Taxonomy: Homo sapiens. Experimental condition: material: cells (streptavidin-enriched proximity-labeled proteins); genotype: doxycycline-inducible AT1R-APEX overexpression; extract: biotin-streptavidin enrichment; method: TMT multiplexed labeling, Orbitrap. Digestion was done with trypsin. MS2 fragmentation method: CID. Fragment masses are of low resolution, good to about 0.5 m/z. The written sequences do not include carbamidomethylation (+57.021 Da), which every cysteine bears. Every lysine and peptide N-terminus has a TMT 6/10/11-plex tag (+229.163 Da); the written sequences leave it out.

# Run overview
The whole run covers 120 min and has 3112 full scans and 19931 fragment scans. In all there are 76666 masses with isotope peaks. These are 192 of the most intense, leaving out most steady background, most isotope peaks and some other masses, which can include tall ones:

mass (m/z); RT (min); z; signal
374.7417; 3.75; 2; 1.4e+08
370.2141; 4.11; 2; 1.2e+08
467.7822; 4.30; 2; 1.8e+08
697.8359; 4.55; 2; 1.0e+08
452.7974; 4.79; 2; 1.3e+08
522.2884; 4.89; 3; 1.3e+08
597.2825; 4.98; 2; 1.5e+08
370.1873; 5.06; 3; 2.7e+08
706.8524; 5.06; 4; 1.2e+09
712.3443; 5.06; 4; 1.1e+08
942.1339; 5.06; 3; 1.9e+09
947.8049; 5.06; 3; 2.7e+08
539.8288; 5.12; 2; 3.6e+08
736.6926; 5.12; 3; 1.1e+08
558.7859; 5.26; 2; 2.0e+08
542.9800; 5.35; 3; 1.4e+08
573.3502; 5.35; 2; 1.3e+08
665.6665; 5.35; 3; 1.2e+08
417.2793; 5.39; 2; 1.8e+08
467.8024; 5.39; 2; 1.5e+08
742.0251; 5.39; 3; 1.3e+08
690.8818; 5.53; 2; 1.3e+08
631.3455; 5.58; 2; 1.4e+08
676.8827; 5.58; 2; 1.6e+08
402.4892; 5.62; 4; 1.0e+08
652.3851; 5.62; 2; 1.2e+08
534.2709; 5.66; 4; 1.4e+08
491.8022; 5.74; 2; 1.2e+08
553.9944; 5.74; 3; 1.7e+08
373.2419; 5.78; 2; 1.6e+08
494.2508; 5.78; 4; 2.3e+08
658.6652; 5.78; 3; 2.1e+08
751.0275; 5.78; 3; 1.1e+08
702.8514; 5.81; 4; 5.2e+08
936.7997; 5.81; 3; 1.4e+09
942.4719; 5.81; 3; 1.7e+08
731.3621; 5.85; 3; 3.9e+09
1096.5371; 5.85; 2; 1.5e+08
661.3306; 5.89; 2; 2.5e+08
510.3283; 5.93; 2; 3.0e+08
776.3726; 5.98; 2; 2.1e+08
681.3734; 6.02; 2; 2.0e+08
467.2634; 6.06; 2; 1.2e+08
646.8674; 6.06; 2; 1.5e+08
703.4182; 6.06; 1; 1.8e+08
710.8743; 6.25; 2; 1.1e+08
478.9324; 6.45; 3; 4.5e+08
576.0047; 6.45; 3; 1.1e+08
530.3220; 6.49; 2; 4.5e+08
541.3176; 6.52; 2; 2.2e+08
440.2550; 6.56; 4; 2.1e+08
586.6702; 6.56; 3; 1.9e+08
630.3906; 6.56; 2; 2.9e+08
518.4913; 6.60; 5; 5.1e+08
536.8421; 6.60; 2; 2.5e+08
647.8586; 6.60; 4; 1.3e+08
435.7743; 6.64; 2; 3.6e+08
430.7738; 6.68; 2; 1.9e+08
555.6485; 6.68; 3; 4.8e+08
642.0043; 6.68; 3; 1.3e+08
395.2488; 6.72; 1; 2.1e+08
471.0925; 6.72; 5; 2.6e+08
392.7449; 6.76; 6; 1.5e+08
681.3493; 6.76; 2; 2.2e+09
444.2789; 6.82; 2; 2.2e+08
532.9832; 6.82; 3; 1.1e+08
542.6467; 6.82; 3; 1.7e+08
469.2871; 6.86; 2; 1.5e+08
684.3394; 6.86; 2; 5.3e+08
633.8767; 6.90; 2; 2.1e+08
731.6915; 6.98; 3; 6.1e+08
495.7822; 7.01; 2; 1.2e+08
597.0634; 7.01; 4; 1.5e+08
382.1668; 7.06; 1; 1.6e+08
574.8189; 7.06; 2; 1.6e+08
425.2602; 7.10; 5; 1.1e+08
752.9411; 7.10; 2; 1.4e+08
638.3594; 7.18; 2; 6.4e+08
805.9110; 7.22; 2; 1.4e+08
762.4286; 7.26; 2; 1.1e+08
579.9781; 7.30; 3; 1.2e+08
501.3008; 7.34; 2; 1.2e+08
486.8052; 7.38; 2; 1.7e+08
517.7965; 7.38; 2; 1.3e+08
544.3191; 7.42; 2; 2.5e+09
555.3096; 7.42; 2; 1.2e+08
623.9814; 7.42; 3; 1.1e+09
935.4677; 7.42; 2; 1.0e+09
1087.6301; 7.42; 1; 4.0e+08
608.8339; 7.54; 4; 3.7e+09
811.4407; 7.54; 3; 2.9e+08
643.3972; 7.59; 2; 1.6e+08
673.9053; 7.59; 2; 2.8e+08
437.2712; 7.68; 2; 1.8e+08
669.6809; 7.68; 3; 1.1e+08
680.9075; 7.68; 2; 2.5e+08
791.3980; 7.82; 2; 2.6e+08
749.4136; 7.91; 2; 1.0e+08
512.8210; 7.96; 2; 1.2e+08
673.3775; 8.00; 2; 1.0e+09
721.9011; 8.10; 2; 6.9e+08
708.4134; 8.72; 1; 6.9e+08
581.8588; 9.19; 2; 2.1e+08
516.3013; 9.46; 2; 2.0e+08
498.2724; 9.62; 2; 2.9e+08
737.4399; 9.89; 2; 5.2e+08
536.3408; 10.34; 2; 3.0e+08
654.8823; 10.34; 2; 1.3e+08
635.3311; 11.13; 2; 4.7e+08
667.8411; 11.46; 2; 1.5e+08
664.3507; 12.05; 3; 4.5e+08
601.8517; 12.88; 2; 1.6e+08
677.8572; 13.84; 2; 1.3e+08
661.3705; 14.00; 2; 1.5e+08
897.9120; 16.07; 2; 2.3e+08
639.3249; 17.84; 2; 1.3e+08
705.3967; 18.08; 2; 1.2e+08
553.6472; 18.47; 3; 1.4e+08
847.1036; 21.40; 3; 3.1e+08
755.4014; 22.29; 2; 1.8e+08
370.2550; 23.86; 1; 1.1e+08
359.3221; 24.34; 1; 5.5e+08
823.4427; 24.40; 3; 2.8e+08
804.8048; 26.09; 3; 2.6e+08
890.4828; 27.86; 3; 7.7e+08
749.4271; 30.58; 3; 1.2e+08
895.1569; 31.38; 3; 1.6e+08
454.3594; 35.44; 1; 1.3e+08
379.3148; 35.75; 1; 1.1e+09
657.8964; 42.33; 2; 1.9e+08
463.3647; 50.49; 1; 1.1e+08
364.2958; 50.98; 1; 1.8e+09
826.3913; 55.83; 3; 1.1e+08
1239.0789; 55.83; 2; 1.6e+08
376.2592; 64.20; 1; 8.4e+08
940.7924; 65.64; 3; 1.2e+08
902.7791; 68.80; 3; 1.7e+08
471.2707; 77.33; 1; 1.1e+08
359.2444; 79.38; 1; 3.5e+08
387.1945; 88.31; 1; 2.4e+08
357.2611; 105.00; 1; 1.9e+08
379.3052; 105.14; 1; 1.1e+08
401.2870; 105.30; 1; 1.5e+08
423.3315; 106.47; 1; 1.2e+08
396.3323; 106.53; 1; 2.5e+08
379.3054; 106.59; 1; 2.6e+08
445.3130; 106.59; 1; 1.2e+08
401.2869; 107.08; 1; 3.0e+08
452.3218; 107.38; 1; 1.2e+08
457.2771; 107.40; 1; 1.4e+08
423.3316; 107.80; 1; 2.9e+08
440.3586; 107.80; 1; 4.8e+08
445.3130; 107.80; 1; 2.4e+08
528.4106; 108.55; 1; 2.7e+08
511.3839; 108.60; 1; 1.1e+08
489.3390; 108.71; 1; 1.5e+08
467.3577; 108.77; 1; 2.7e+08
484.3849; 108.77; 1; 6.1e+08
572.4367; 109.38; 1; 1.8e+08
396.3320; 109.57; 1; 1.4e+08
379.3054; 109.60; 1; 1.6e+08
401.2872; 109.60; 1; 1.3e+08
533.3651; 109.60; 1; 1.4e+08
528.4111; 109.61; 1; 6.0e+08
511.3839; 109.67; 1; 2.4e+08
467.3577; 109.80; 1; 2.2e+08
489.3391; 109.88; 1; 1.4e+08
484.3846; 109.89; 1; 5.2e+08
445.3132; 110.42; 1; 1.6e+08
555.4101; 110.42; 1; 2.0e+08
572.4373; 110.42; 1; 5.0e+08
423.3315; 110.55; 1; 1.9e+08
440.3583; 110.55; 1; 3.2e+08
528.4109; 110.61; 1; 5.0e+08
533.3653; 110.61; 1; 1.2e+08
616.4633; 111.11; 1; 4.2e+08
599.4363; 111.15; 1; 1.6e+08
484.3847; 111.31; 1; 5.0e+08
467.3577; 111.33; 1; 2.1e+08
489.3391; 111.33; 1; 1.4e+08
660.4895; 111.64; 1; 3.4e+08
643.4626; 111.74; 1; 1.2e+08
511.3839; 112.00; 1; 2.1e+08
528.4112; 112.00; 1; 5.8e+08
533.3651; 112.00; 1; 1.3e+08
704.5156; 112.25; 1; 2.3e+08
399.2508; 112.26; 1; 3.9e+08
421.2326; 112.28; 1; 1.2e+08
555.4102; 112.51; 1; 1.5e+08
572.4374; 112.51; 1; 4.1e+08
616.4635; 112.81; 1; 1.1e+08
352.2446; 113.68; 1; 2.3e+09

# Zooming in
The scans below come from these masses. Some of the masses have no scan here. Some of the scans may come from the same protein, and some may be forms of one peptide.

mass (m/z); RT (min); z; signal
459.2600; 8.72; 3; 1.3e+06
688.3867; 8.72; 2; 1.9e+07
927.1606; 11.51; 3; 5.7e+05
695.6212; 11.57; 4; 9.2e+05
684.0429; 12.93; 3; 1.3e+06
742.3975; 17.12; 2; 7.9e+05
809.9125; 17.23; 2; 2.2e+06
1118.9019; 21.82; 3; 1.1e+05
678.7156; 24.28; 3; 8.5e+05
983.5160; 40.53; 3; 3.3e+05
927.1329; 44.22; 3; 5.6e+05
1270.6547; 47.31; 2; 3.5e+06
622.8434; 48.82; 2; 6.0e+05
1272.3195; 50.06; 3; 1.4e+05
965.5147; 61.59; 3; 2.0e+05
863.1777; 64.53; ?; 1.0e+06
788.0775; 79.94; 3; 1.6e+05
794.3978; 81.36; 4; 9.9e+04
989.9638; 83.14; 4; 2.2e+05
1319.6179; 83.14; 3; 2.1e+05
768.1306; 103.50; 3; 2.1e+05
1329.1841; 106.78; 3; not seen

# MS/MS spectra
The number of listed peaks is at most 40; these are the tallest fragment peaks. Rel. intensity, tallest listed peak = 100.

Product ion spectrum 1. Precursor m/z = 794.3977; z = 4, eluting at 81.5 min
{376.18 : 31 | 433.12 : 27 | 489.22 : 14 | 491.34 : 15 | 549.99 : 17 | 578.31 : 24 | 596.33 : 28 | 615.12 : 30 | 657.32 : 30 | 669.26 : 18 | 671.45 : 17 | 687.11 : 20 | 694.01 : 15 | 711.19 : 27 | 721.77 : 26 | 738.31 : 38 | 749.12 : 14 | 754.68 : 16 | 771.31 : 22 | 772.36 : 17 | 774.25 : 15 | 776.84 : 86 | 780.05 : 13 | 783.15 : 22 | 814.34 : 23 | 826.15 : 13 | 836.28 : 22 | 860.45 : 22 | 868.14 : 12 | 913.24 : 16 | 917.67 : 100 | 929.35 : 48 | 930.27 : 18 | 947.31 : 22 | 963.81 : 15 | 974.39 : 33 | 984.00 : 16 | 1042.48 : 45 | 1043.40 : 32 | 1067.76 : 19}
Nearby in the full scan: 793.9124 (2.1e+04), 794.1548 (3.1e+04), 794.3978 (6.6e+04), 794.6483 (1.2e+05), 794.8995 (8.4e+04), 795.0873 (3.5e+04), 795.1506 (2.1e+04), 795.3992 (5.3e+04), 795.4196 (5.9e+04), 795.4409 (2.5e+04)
Ion assignments: y(1)+ 376.18, y(2)+ 433.12, y(3)-H2O+ 578.31, y(3)+ 596.33, b(4)-H2O+ 669.26, b(4)+ 687.11, y(4)+ 711.19, y(11)++ 721.77, y(12)++ 771.31, y(5)+ 826.15, y(13)++ 836.28, y(6)+ 913.24, y(14)++ 917.67, b(6)+ 929.35, b(6)+ isotope 930.27, y(15)++ 974.39, b(7)+ 1042.48, b(7)+ isotope 1043.40
Peptide matches:
- NVEDIELWLYEVEGHLASDDYGK + a sodium ion in place of a proton (+21.982 Da) (site open), probability 0.90
Protein: Spectrin alpha chain, non-erythrocytic 1 (SPTAN1, Q13813)

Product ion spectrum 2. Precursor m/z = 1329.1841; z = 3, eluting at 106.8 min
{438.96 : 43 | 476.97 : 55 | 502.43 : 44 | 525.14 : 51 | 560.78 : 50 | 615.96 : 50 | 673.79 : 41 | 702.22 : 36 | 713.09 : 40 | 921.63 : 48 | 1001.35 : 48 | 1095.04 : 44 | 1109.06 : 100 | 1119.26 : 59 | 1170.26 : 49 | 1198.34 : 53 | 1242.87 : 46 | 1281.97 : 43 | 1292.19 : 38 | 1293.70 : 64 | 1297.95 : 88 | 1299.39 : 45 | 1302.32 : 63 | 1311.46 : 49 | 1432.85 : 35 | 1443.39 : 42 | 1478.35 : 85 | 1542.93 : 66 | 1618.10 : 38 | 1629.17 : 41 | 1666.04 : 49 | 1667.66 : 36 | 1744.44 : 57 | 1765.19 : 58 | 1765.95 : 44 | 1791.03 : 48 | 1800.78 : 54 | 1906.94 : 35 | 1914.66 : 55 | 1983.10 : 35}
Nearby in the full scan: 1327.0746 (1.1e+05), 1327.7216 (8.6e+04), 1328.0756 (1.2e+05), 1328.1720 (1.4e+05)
Ion assignments: none made
Peptide matches: no confident match

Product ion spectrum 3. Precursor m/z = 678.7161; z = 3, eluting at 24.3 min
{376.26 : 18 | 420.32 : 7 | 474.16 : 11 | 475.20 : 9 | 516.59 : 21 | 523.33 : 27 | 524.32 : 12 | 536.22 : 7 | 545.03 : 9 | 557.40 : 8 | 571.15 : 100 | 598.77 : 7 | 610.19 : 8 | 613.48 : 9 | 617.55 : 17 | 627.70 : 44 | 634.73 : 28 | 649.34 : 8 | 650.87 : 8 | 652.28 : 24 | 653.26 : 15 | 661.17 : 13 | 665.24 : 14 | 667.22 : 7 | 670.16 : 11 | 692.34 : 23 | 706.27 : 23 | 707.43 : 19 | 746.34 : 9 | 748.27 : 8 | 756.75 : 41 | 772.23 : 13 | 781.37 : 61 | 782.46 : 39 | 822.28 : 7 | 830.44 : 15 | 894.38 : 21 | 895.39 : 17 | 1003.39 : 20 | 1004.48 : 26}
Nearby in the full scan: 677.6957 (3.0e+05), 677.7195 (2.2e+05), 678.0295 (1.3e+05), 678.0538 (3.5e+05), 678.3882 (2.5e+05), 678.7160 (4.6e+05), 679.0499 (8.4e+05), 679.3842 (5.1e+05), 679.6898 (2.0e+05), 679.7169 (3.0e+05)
Ion assignments: y(1)+ 376.26, y(6)++ 516.59, y(2)+ 523.33, y(2)+ isotope 524.32, b(8)++ 571.15, b(9)++ 627.70, y(3)+ 652.28, y(9)++ 665.24, b(10)++ 692.34, b(4)+ 706.27, b(11)++ 756.75, y(4)+ 781.37, y(4)+ isotope 782.46, y(5)+ 894.38, b(7)+ 1003.39
Peptide matches:
- ITYVPAEHLEEFK, probability 0.99
Protein: Multiple PDZ domain protein (MPDZ, O75970)

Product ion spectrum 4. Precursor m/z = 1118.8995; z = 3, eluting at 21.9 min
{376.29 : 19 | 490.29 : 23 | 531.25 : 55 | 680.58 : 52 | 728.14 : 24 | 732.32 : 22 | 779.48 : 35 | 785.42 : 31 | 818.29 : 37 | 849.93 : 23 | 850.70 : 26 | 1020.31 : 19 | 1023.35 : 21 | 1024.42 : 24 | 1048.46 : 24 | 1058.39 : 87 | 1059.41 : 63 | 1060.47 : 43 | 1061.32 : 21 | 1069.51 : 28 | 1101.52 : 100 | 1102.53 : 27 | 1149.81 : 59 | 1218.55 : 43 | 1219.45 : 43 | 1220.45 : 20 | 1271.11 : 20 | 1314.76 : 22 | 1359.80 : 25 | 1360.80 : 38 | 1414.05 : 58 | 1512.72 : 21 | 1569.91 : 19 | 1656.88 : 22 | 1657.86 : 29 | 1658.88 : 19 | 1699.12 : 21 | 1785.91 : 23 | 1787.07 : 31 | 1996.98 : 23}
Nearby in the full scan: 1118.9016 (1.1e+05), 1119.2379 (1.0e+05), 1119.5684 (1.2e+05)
Ion assignments: y(1)+ 376.29, y(2)+ 490.29, y(7)++ 531.25, y(10)++ 680.58, b(13)++ 779.48, y(12)++ 785.42, y(13)++ 849.93, y(17)++ 1020.31, b(8)+ 1058.39, b(8)+ isotope 1059.41, y(18)++ 1069.51, b(9)+ 1218.55, y(10)+ 1359.80, y(12)+ 1569.91, b(14)+ 1656.88, y(13)+ 1699.12, b(15)+ 1785.91, b(15)+ isotope 1787.07
Peptide matches:
- DAVNQMAVCPGNAVEPLPSNSENLQNK, probability 0.90
Protein: Multiple PDZ domain protein (MPDZ, O75970)

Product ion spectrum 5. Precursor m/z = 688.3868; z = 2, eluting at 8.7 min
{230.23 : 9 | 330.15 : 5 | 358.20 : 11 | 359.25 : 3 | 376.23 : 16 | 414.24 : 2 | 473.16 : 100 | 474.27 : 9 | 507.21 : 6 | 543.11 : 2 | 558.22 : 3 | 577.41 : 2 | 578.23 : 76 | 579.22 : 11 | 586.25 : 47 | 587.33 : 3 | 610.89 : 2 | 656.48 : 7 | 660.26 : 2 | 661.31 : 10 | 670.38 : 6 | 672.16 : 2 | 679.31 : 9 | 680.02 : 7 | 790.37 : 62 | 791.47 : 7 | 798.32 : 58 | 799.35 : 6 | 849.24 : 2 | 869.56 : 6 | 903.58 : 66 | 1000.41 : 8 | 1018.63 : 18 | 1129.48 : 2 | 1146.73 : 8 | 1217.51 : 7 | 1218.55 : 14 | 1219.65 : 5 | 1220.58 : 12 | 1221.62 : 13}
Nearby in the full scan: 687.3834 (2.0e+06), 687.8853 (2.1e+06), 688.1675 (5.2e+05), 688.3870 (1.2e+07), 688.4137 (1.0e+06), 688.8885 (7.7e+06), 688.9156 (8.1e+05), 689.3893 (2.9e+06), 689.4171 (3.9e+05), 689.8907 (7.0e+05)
Ion assignments: a(1)+ 330.15, b(1)+ 358.20, y(1)+ 376.23, b(2)+ 473.16, b(2)+ isotope 474.27, y(2)+ 507.21, a(3)+ 558.22, y(3)+ 578.23, y(3)+ isotope 579.22, b(3)+ 586.25, b(3)+ isotope 587.33, p-H2O++ 679.31, y(5)+ 790.37, y(5)+ isotope 791.47, b(5)+ 798.32, b(5)+ isotope 799.35, b(6)+ 869.56, y(6)+ 903.58, b(7)+ 1000.41, y(7)+ 1018.63
Peptide matches:
- QDLPDAMK, probability 0.99
Protein: ADP-ribosylation factor 6 (ARF6, P62330)

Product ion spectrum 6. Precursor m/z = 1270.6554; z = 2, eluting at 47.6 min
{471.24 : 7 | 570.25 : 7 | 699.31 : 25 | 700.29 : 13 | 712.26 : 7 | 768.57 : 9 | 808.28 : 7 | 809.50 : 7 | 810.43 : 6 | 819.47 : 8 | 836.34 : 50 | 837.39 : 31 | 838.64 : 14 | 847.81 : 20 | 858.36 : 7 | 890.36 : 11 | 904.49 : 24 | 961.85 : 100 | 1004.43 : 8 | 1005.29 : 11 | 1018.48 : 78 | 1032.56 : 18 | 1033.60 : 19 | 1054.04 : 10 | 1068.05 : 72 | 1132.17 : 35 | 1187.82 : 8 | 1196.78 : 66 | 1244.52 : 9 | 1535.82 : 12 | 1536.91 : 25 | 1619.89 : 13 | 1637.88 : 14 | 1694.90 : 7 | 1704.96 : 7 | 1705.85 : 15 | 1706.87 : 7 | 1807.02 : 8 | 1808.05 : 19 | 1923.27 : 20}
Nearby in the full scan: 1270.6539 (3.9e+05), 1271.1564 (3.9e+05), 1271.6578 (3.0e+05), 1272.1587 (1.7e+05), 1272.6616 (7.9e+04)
Ion assignments: none made
Peptide matches: no peptide assigned

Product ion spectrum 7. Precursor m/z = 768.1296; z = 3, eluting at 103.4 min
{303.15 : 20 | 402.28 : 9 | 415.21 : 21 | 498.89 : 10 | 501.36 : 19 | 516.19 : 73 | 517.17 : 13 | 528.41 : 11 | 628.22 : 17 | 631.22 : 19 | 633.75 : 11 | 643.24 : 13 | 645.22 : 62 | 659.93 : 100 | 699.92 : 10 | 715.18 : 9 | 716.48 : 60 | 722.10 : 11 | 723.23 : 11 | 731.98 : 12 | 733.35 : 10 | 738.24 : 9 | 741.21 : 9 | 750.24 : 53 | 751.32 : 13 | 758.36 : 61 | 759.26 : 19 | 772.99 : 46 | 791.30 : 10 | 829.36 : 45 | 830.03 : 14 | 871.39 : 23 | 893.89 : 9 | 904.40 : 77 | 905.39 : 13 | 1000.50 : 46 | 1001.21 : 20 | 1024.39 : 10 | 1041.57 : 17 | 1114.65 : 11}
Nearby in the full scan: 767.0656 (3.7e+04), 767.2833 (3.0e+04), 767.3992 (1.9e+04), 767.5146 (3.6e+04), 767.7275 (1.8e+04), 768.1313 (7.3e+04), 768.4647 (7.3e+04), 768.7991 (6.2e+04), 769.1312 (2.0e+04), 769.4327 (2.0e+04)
Ion assignments: y(2)+ 303.15, y(3)+ 402.28, y(4)+ 516.19, y(4)+ isotope 517.17, b(4)+ or y(5)-NH3+ 628.22, b(9)++ 631.22, y(5)+ 645.22, b(10)++ 659.93, y(12)++ 699.92, b(11)++ 716.48, y(6)-NH3+ 741.21, y(6)+ 758.36, y(6)+ isotope 759.26, b(12)++ 772.99, b(5)+ 791.30, b(13)++ 829.36, y(7)+ 871.39, b(14)++ 893.89, b(6)+ 904.40, b(6)+ isotope 905.39, b(16)++ 1000.50, y(9)+ 1041.57, b(8)+ 1114.65
Peptide matches:
- IATLYLPLFGLLIENVQR, probability 0.99
Protein: Isoform 4 of Dedicator of cytokinesis protein 9 (DOCK9, Q9BZ29-4) (or a close relative)

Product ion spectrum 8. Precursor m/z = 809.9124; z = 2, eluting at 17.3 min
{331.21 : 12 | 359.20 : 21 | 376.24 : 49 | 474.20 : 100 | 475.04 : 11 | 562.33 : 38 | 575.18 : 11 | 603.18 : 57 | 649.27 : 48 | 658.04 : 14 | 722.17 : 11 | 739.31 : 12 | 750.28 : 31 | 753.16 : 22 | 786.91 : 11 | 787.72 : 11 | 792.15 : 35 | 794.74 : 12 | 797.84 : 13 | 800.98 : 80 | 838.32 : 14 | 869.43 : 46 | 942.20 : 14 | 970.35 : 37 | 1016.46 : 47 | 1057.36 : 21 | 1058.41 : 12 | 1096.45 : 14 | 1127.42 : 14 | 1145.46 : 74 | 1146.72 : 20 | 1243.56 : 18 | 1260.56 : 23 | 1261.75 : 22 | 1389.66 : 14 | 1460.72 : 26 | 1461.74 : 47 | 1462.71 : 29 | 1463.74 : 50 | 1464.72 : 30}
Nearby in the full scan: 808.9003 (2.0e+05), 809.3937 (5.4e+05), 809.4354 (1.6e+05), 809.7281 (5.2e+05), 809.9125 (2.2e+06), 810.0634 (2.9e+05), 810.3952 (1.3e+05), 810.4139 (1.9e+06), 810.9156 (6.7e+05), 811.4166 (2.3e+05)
Ion assignments: a(1)+ 331.21, b(1)+ 359.20, y(1)+ 376.24, b(2)+ 474.20, b(2)+ isotope 475.04, y(2)+ 562.33, a(3)+ 575.18, b(3)+ 603.18, y(3)+ 649.27, b(4)+ 750.28, p-H2O++ 800.98, y(5)+ 869.43, b(6)+ 970.35, y(6)+ 1016.46, b(7)+ 1057.36, b(7)+ isotope 1058.41, y(7)-H2O+ 1127.42, y(7)+ 1145.46, b(8)+ or y(8)-NH3+ 1243.56, y(8)+ 1260.56, y(8)+ isotope 1261.75
Peptide matches:
- EDEFGYSWK, probability 0.99
Protein: Multiple PDZ domain protein (MPDZ, O75970)

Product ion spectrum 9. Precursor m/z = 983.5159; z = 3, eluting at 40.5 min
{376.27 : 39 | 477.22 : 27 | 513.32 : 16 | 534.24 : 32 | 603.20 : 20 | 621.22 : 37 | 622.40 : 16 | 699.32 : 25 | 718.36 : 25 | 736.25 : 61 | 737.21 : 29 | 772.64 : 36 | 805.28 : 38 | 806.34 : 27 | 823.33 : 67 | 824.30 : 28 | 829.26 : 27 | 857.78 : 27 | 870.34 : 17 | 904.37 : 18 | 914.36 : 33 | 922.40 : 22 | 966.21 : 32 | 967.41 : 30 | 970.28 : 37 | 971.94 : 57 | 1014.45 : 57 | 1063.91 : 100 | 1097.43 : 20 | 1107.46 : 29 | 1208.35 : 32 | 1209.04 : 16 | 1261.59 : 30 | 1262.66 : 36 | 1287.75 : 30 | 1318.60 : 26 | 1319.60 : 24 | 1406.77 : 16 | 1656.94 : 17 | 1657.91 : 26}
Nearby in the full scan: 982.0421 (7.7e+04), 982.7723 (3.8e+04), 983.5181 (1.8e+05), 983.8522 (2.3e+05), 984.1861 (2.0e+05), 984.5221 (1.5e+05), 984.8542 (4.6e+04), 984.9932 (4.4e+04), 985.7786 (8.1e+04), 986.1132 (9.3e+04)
Ion assignments: y(1)+ 376.27, y(2)+ 477.22, b(3)+ 513.32, y(3)+ 534.24, y(4)-H2O+ 603.20, y(4)+ 621.22, y(4)+ isotope 622.40, b(5)+ 699.32, y(5)-H2O+ 718.36, y(5)+ 736.25, y(5)+ isotope 737.21, b(14)++ 772.64, y(6)+ 823.33, y(6)+ isotope 824.30, b(15)++ 829.26, b(16)++ 857.78, y(7)-H2O+ 904.37, b(17)++ 914.36, y(7)+ 922.40, b(19)++ 1014.45, b(20)++ 1063.91, b(21)++ 1107.46, b(23)++ 1208.35, b(10)+ 1261.59, b(11)+ 1318.60, b(11)+ isotope 1319.60, b(15)+ 1656.94
Peptide matches:
- GLLSVDCSEAGPGALGLEAVSDSGTK, probability 0.90
Protein: Filamin-B (FLNB, O75369)

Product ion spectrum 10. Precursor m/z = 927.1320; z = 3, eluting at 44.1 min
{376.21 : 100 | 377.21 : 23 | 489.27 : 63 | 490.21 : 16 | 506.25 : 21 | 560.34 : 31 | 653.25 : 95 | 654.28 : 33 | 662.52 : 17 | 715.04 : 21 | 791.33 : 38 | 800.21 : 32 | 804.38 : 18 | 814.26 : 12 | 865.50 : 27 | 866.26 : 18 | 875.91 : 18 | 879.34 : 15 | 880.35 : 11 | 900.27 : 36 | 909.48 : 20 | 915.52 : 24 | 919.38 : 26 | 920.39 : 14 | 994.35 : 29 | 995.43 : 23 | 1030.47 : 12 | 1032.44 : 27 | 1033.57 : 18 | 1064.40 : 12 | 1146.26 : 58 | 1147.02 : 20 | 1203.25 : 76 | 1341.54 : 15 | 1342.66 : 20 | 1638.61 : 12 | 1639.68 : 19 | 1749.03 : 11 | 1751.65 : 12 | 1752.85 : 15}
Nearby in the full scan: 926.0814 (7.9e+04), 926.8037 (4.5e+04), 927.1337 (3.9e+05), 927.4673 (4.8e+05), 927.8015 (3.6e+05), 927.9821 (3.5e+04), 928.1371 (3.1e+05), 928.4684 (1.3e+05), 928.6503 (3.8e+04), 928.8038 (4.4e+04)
Ion assignments: y(1)+ 376.21, y(1)+ isotope 377.21, y(2)+ 489.27, y(2)+ isotope 490.21, b(2)+ 506.25, y(3)+ 560.34, b(3)+ 653.25, b(3)+ isotope 654.28, b(10)++ 715.04, y(5)+ 804.38, b(13)-H2O++ 865.50, b(5)+ 879.34, b(5)+ isotope 880.35, y(6)+ 919.38, y(6)+ isotope 920.39, b(6)+ 994.35, b(6)+ isotope 995.43, y(7)+ 1032.44, y(7)+ isotope 1033.57, y(17)++ 1064.40, b(18)++ 1146.26, b(9)+ 1341.54
Peptide matches:
- YLFPEDPSYSSTMIDDEALK, probability 0.99
Protein: 5'-AMP-activated protein kinase catalytic subunit alpha-1 (PRKAA1, Q13131)

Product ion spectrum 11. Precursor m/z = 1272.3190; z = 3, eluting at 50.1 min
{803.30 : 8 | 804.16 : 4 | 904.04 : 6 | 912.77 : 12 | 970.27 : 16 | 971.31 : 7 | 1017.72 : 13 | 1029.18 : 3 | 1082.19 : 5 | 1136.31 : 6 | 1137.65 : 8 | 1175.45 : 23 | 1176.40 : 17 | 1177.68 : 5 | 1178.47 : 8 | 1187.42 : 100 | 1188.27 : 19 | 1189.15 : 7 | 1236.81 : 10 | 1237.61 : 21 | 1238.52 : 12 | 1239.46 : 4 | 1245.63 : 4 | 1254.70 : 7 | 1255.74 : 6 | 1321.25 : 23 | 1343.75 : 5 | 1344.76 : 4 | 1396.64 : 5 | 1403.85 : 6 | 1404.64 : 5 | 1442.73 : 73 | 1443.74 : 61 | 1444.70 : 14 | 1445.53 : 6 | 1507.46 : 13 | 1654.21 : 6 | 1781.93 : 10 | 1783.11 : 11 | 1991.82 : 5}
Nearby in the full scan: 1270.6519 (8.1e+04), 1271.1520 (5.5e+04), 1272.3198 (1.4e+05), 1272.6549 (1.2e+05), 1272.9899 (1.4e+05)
Ion assignments: b(6)+ 803.30, b(6)+ isotope 804.16, y(17)++ 912.77, y(8)+ 970.27, y(8)+ isotope 971.31, y(19)++ 1017.72, y(20)++ 1082.19, b(9)+ 1175.45, b(9)+ isotope 1176.40, y(22)++ 1187.42, y(23)++ 1236.81, y(11)+ 1237.61, y(11)+ isotope 1238.52, b(10)-H2O+ 1254.70, b(10)-H2O+ isotope 1255.74, b(11)+ 1343.75, b(11)+ isotope 1344.76, b(12)+ 1442.73, b(12)+ isotope 1443.74, b(15)+ 1781.93, b(15)+ isotope 1783.11, b(17)+ 1991.82
Peptide matches:
- GDGESQPQFPAVPLEPLPTTEGTPGLPLQQAEER, probability 0.90
Protein: 182 kDa tankyrase-1-binding protein (TNKS1BP1, Q9C0C2)

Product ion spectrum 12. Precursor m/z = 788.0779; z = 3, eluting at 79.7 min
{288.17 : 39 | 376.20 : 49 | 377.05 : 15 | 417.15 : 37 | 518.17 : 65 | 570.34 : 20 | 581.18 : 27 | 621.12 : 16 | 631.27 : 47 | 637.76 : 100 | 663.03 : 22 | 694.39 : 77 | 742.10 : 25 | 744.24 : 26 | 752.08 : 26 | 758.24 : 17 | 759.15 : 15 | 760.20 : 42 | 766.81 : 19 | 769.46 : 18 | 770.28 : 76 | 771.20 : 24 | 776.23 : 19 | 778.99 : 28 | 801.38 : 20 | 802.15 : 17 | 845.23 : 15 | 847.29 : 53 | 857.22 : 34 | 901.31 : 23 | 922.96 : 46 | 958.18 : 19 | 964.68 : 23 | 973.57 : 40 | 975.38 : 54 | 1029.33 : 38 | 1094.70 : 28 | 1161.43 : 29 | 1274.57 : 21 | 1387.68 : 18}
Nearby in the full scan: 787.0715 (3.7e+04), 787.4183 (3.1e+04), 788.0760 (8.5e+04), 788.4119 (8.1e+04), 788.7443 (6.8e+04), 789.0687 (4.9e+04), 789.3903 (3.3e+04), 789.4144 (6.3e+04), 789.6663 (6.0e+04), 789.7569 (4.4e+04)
Ion assignments: y(2)+ 288.17, y(3)+ 417.15, y(4)+ 518.17, b(7)++ 581.18, y(5)+ 631.27, b(8)++ 637.76, b(9)++ 694.39, a(4)+ 744.24, b(10)++ 758.24, y(6)+ 760.20, y(7)+ 847.29, b(12)-H2O++ 857.22, b(5)+ 901.31, b(13)++ 922.96, b(14)++ 973.57, y(8)+ 975.38, b(16)++ 1094.70, b(7)+ 1161.43, b(8)+ 1274.57, b(9)+ 1387.68
Peptide matches:
- DLQWEMELLQSELTELR, probability 0.99
Protein: Disks large homolog 5 (DLG5, Q8TDM6)

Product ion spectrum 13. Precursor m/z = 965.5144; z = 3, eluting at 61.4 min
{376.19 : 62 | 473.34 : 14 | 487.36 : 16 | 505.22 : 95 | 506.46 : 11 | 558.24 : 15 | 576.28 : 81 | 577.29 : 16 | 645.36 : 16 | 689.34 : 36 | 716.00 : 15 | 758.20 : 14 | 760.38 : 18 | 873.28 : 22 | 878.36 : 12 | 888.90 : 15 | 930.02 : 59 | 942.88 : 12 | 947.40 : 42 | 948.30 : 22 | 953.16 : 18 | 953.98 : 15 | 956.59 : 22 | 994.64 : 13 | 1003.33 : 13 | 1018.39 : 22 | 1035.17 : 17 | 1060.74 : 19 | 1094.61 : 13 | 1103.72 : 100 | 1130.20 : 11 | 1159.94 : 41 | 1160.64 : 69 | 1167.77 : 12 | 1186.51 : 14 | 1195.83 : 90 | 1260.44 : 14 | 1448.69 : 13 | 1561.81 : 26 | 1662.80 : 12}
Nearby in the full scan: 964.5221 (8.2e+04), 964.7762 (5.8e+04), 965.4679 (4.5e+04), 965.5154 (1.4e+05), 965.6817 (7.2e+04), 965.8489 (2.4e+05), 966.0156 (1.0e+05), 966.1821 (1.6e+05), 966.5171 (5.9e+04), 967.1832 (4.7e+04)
Ion assignments: y(1)+ 376.19, y(2)+ 505.22, b(3)+ 558.24, y(3)+ 576.28, y(3)+ isotope 577.29, y(4)+ 689.34, b(12)-H2O++ 716.00, y(5)+ 760.38, b(15)-H2O++ 873.28, b(16)-H2O++ 930.02, b(17)-H2O++ 994.64, b(17)++ 1003.33, y(7)+ 1018.39, b(19)-H2O++ 1094.61, b(19)++ 1103.72, b(20)++ 1159.94, b(21)-H2O++ 1186.51, b(21)++ 1195.83, b(22)++ 1260.44, b(12)+ 1448.69, b(13)+ 1561.81, b(14)+ 1662.80
Peptide matches:
- SLQADTTNTDTALTTLEEALAEK, probability 0.99
Protein: ELKS/Rab6-interacting/CAST family member 1 (ERC1, Q8IUD2)

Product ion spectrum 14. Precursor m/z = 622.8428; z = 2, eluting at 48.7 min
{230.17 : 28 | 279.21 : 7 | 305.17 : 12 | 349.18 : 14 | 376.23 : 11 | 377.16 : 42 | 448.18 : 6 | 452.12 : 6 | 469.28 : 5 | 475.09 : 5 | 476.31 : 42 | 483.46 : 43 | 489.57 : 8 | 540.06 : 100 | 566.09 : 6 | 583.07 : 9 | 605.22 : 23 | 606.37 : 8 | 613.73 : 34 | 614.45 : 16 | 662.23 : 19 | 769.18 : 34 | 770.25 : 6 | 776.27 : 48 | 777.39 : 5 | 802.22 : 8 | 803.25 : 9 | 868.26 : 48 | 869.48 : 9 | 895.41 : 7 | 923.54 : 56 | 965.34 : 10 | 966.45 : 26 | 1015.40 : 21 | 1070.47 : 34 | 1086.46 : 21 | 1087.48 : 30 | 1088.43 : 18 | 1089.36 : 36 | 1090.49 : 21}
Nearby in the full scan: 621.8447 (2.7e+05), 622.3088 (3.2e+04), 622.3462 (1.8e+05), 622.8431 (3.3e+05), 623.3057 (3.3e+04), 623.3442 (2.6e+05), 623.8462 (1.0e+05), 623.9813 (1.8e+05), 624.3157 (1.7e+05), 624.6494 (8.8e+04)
Ion assignments: y(2)-NH3+ 305.17, a(1)+ 349.18, b(1)+ 377.16, a(2)+ 448.18, y(3)-NH3+ 452.12, y(3)+ 469.28, b(2)+ 476.31, y(4)-NH3+ 566.09, y(4)+ 583.07, p-H2O++ 613.73, b(3)+ 662.23, y(5)+ 769.18, y(5)+ isotope 770.25, b(4)+ 776.27, b(4)+ isotope 777.39, y(6)+ 868.26, a(5)+ 895.41, b(5)+ 923.54, b(6)+ 1070.47
Peptide matches:
- FVWNFFR, probability 0.99
Protein: Solute carrier family 53 member 1 (XPR1, Q9UBH6)

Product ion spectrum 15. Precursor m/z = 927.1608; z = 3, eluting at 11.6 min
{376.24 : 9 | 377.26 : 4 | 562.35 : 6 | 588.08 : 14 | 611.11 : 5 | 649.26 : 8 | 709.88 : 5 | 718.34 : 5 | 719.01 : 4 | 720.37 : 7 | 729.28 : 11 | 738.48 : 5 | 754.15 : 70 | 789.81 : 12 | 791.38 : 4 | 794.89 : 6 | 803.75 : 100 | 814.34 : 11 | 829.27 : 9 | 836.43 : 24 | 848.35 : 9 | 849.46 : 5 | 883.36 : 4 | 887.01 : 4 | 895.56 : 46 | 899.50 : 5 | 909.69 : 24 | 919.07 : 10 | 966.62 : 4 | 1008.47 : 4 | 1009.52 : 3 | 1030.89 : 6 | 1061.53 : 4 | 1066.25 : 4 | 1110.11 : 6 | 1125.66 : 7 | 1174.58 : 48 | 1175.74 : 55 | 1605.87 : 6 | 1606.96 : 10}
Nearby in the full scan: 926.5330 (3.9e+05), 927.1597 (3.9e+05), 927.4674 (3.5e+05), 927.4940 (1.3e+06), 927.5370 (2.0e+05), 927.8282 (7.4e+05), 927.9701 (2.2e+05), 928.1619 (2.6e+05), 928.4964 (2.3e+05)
Ion assignments: y(1)+ 376.24, y(3)+ 562.35, y(11)++ 588.08, b(9)++ 611.11, y(4)+ 649.26, b(11)++ 718.34, y(5)+ 720.37, b(12)++ 754.15, y(6)+ 791.38, b(13)++ 803.75, y(16)-H2O++ or y(16)-NH3++ 829.27, y(7)+ 848.35, y(7)+ isotope 849.46, b(15)++ 895.56, b(17)++ 966.62, b(7)+ 1008.47, b(7)+ isotope 1009.52, b(19)++ 1030.89, b(20)++ 1066.25, y(11)+ 1174.58, b(13)+ 1605.87
Peptide matches:
- LTIHAENPDSQAVPSAAGAASGEK, probability 0.99
Protein: Multiple PDZ domain protein (MPDZ, O75970)

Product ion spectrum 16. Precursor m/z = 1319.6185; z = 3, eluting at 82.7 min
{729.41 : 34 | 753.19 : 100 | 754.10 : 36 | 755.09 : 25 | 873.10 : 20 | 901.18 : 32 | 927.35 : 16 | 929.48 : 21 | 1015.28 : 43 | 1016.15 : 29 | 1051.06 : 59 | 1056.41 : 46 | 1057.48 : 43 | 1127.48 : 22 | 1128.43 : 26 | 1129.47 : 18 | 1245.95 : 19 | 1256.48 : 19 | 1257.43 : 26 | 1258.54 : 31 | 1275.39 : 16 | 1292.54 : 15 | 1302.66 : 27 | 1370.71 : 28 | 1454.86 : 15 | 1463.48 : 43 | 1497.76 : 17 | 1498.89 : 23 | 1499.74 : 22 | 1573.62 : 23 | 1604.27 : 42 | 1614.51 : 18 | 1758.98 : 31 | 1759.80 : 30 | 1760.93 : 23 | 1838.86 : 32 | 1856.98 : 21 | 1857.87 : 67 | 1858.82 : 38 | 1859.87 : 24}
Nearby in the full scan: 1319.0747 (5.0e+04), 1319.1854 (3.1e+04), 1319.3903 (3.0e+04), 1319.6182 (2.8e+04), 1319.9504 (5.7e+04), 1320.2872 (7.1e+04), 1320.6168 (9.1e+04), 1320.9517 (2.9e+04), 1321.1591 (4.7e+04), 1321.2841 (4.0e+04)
Ion assignments: b(5)+ 729.41, y(6)+ 753.19, y(6)+ isotope 754.10, b(7)+ 927.35, y(8)+ 1015.28, y(8)+ isotope 1016.15, b(8)+ 1056.41, b(9)+ 1127.48, y(9)+ 1128.43, y(9)+ isotope 1129.47, b(10)+ 1256.48, b(12)+ 1497.76, b(15)-H2O+ 1838.86, b(15)+ 1856.98, y(17)+ 1857.87, y(17)+ isotope 1858.82
Peptide matches:
- SLGQNPTEAELQDMINEVDADGNGTIDFPEFLTM[Oxidation], probability 0.85
Protein: Calmodulin-1 (CALM1, P0DP23)

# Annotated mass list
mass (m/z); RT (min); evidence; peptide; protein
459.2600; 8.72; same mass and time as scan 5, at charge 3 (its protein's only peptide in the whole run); QDLPDAMK; ARF6 (rests on one peptide)
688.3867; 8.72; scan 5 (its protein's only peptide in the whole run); QDLPDAMK; ARF6 (rests on one peptide)
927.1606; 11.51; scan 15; LTIHAENPDSQAVPSAAGAASGEK; MPDZ
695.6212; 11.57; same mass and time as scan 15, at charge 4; LTIHAENPDSQAVPSAAGAASGEK; MPDZ
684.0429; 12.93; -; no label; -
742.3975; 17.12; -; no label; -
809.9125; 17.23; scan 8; EDEFGYSWK; MPDZ
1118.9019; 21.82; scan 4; DAVNQMAVCPGNAVEPLPSNSENLQNK; MPDZ
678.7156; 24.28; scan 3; ITYVPAEHLEEFK; MPDZ
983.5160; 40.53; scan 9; GLLSVDCSEAGPGALGLEAVSDSGTK; FLNB
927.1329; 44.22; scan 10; YLFPEDPSYSSTMIDDEALK; PRKAA1
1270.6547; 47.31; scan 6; no label; -
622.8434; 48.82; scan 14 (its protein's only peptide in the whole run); FVWNFFR; XPR1 (rests on one peptide)
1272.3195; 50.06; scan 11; GDGESQPQFPAVPLEPLPTTEGTPGLPLQQAEER; TNKS1BP1
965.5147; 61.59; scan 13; SLQADTTNTDTALTTLEEALAEK; ERC1
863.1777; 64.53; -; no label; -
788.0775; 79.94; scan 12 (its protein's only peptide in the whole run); DLQWEMELLQSELTELR; DLG5 (rests on one peptide)
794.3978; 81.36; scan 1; NVEDIELWLYEVEGHLASDDYGK + a sodium ion in place of a proton (+21.982 Da) (site open); SPTAN1
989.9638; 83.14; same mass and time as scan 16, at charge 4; SLGQNPTEAELQDMINEVDADGNGTIDFPEFLTM[Oxidation]; CALM1
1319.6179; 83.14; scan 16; SLGQNPTEAELQDMINEVDADGNGTIDFPEFLTM[Oxidation]; CALM1
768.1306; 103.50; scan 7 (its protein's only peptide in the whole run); IATLYLPLFGLLIENVQR; DOCK9 (or a close relative) (rests on one peptide)
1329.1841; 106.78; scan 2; no label; -

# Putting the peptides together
- Scans 3, 4, 8 and 15: 4 peptides of Multiple PDZ domain protein (MPDZ, O75970). These scans cover residues 1086-1098, 1327-1335, 1434-1460 and 1558-1581 of its 2070 residues.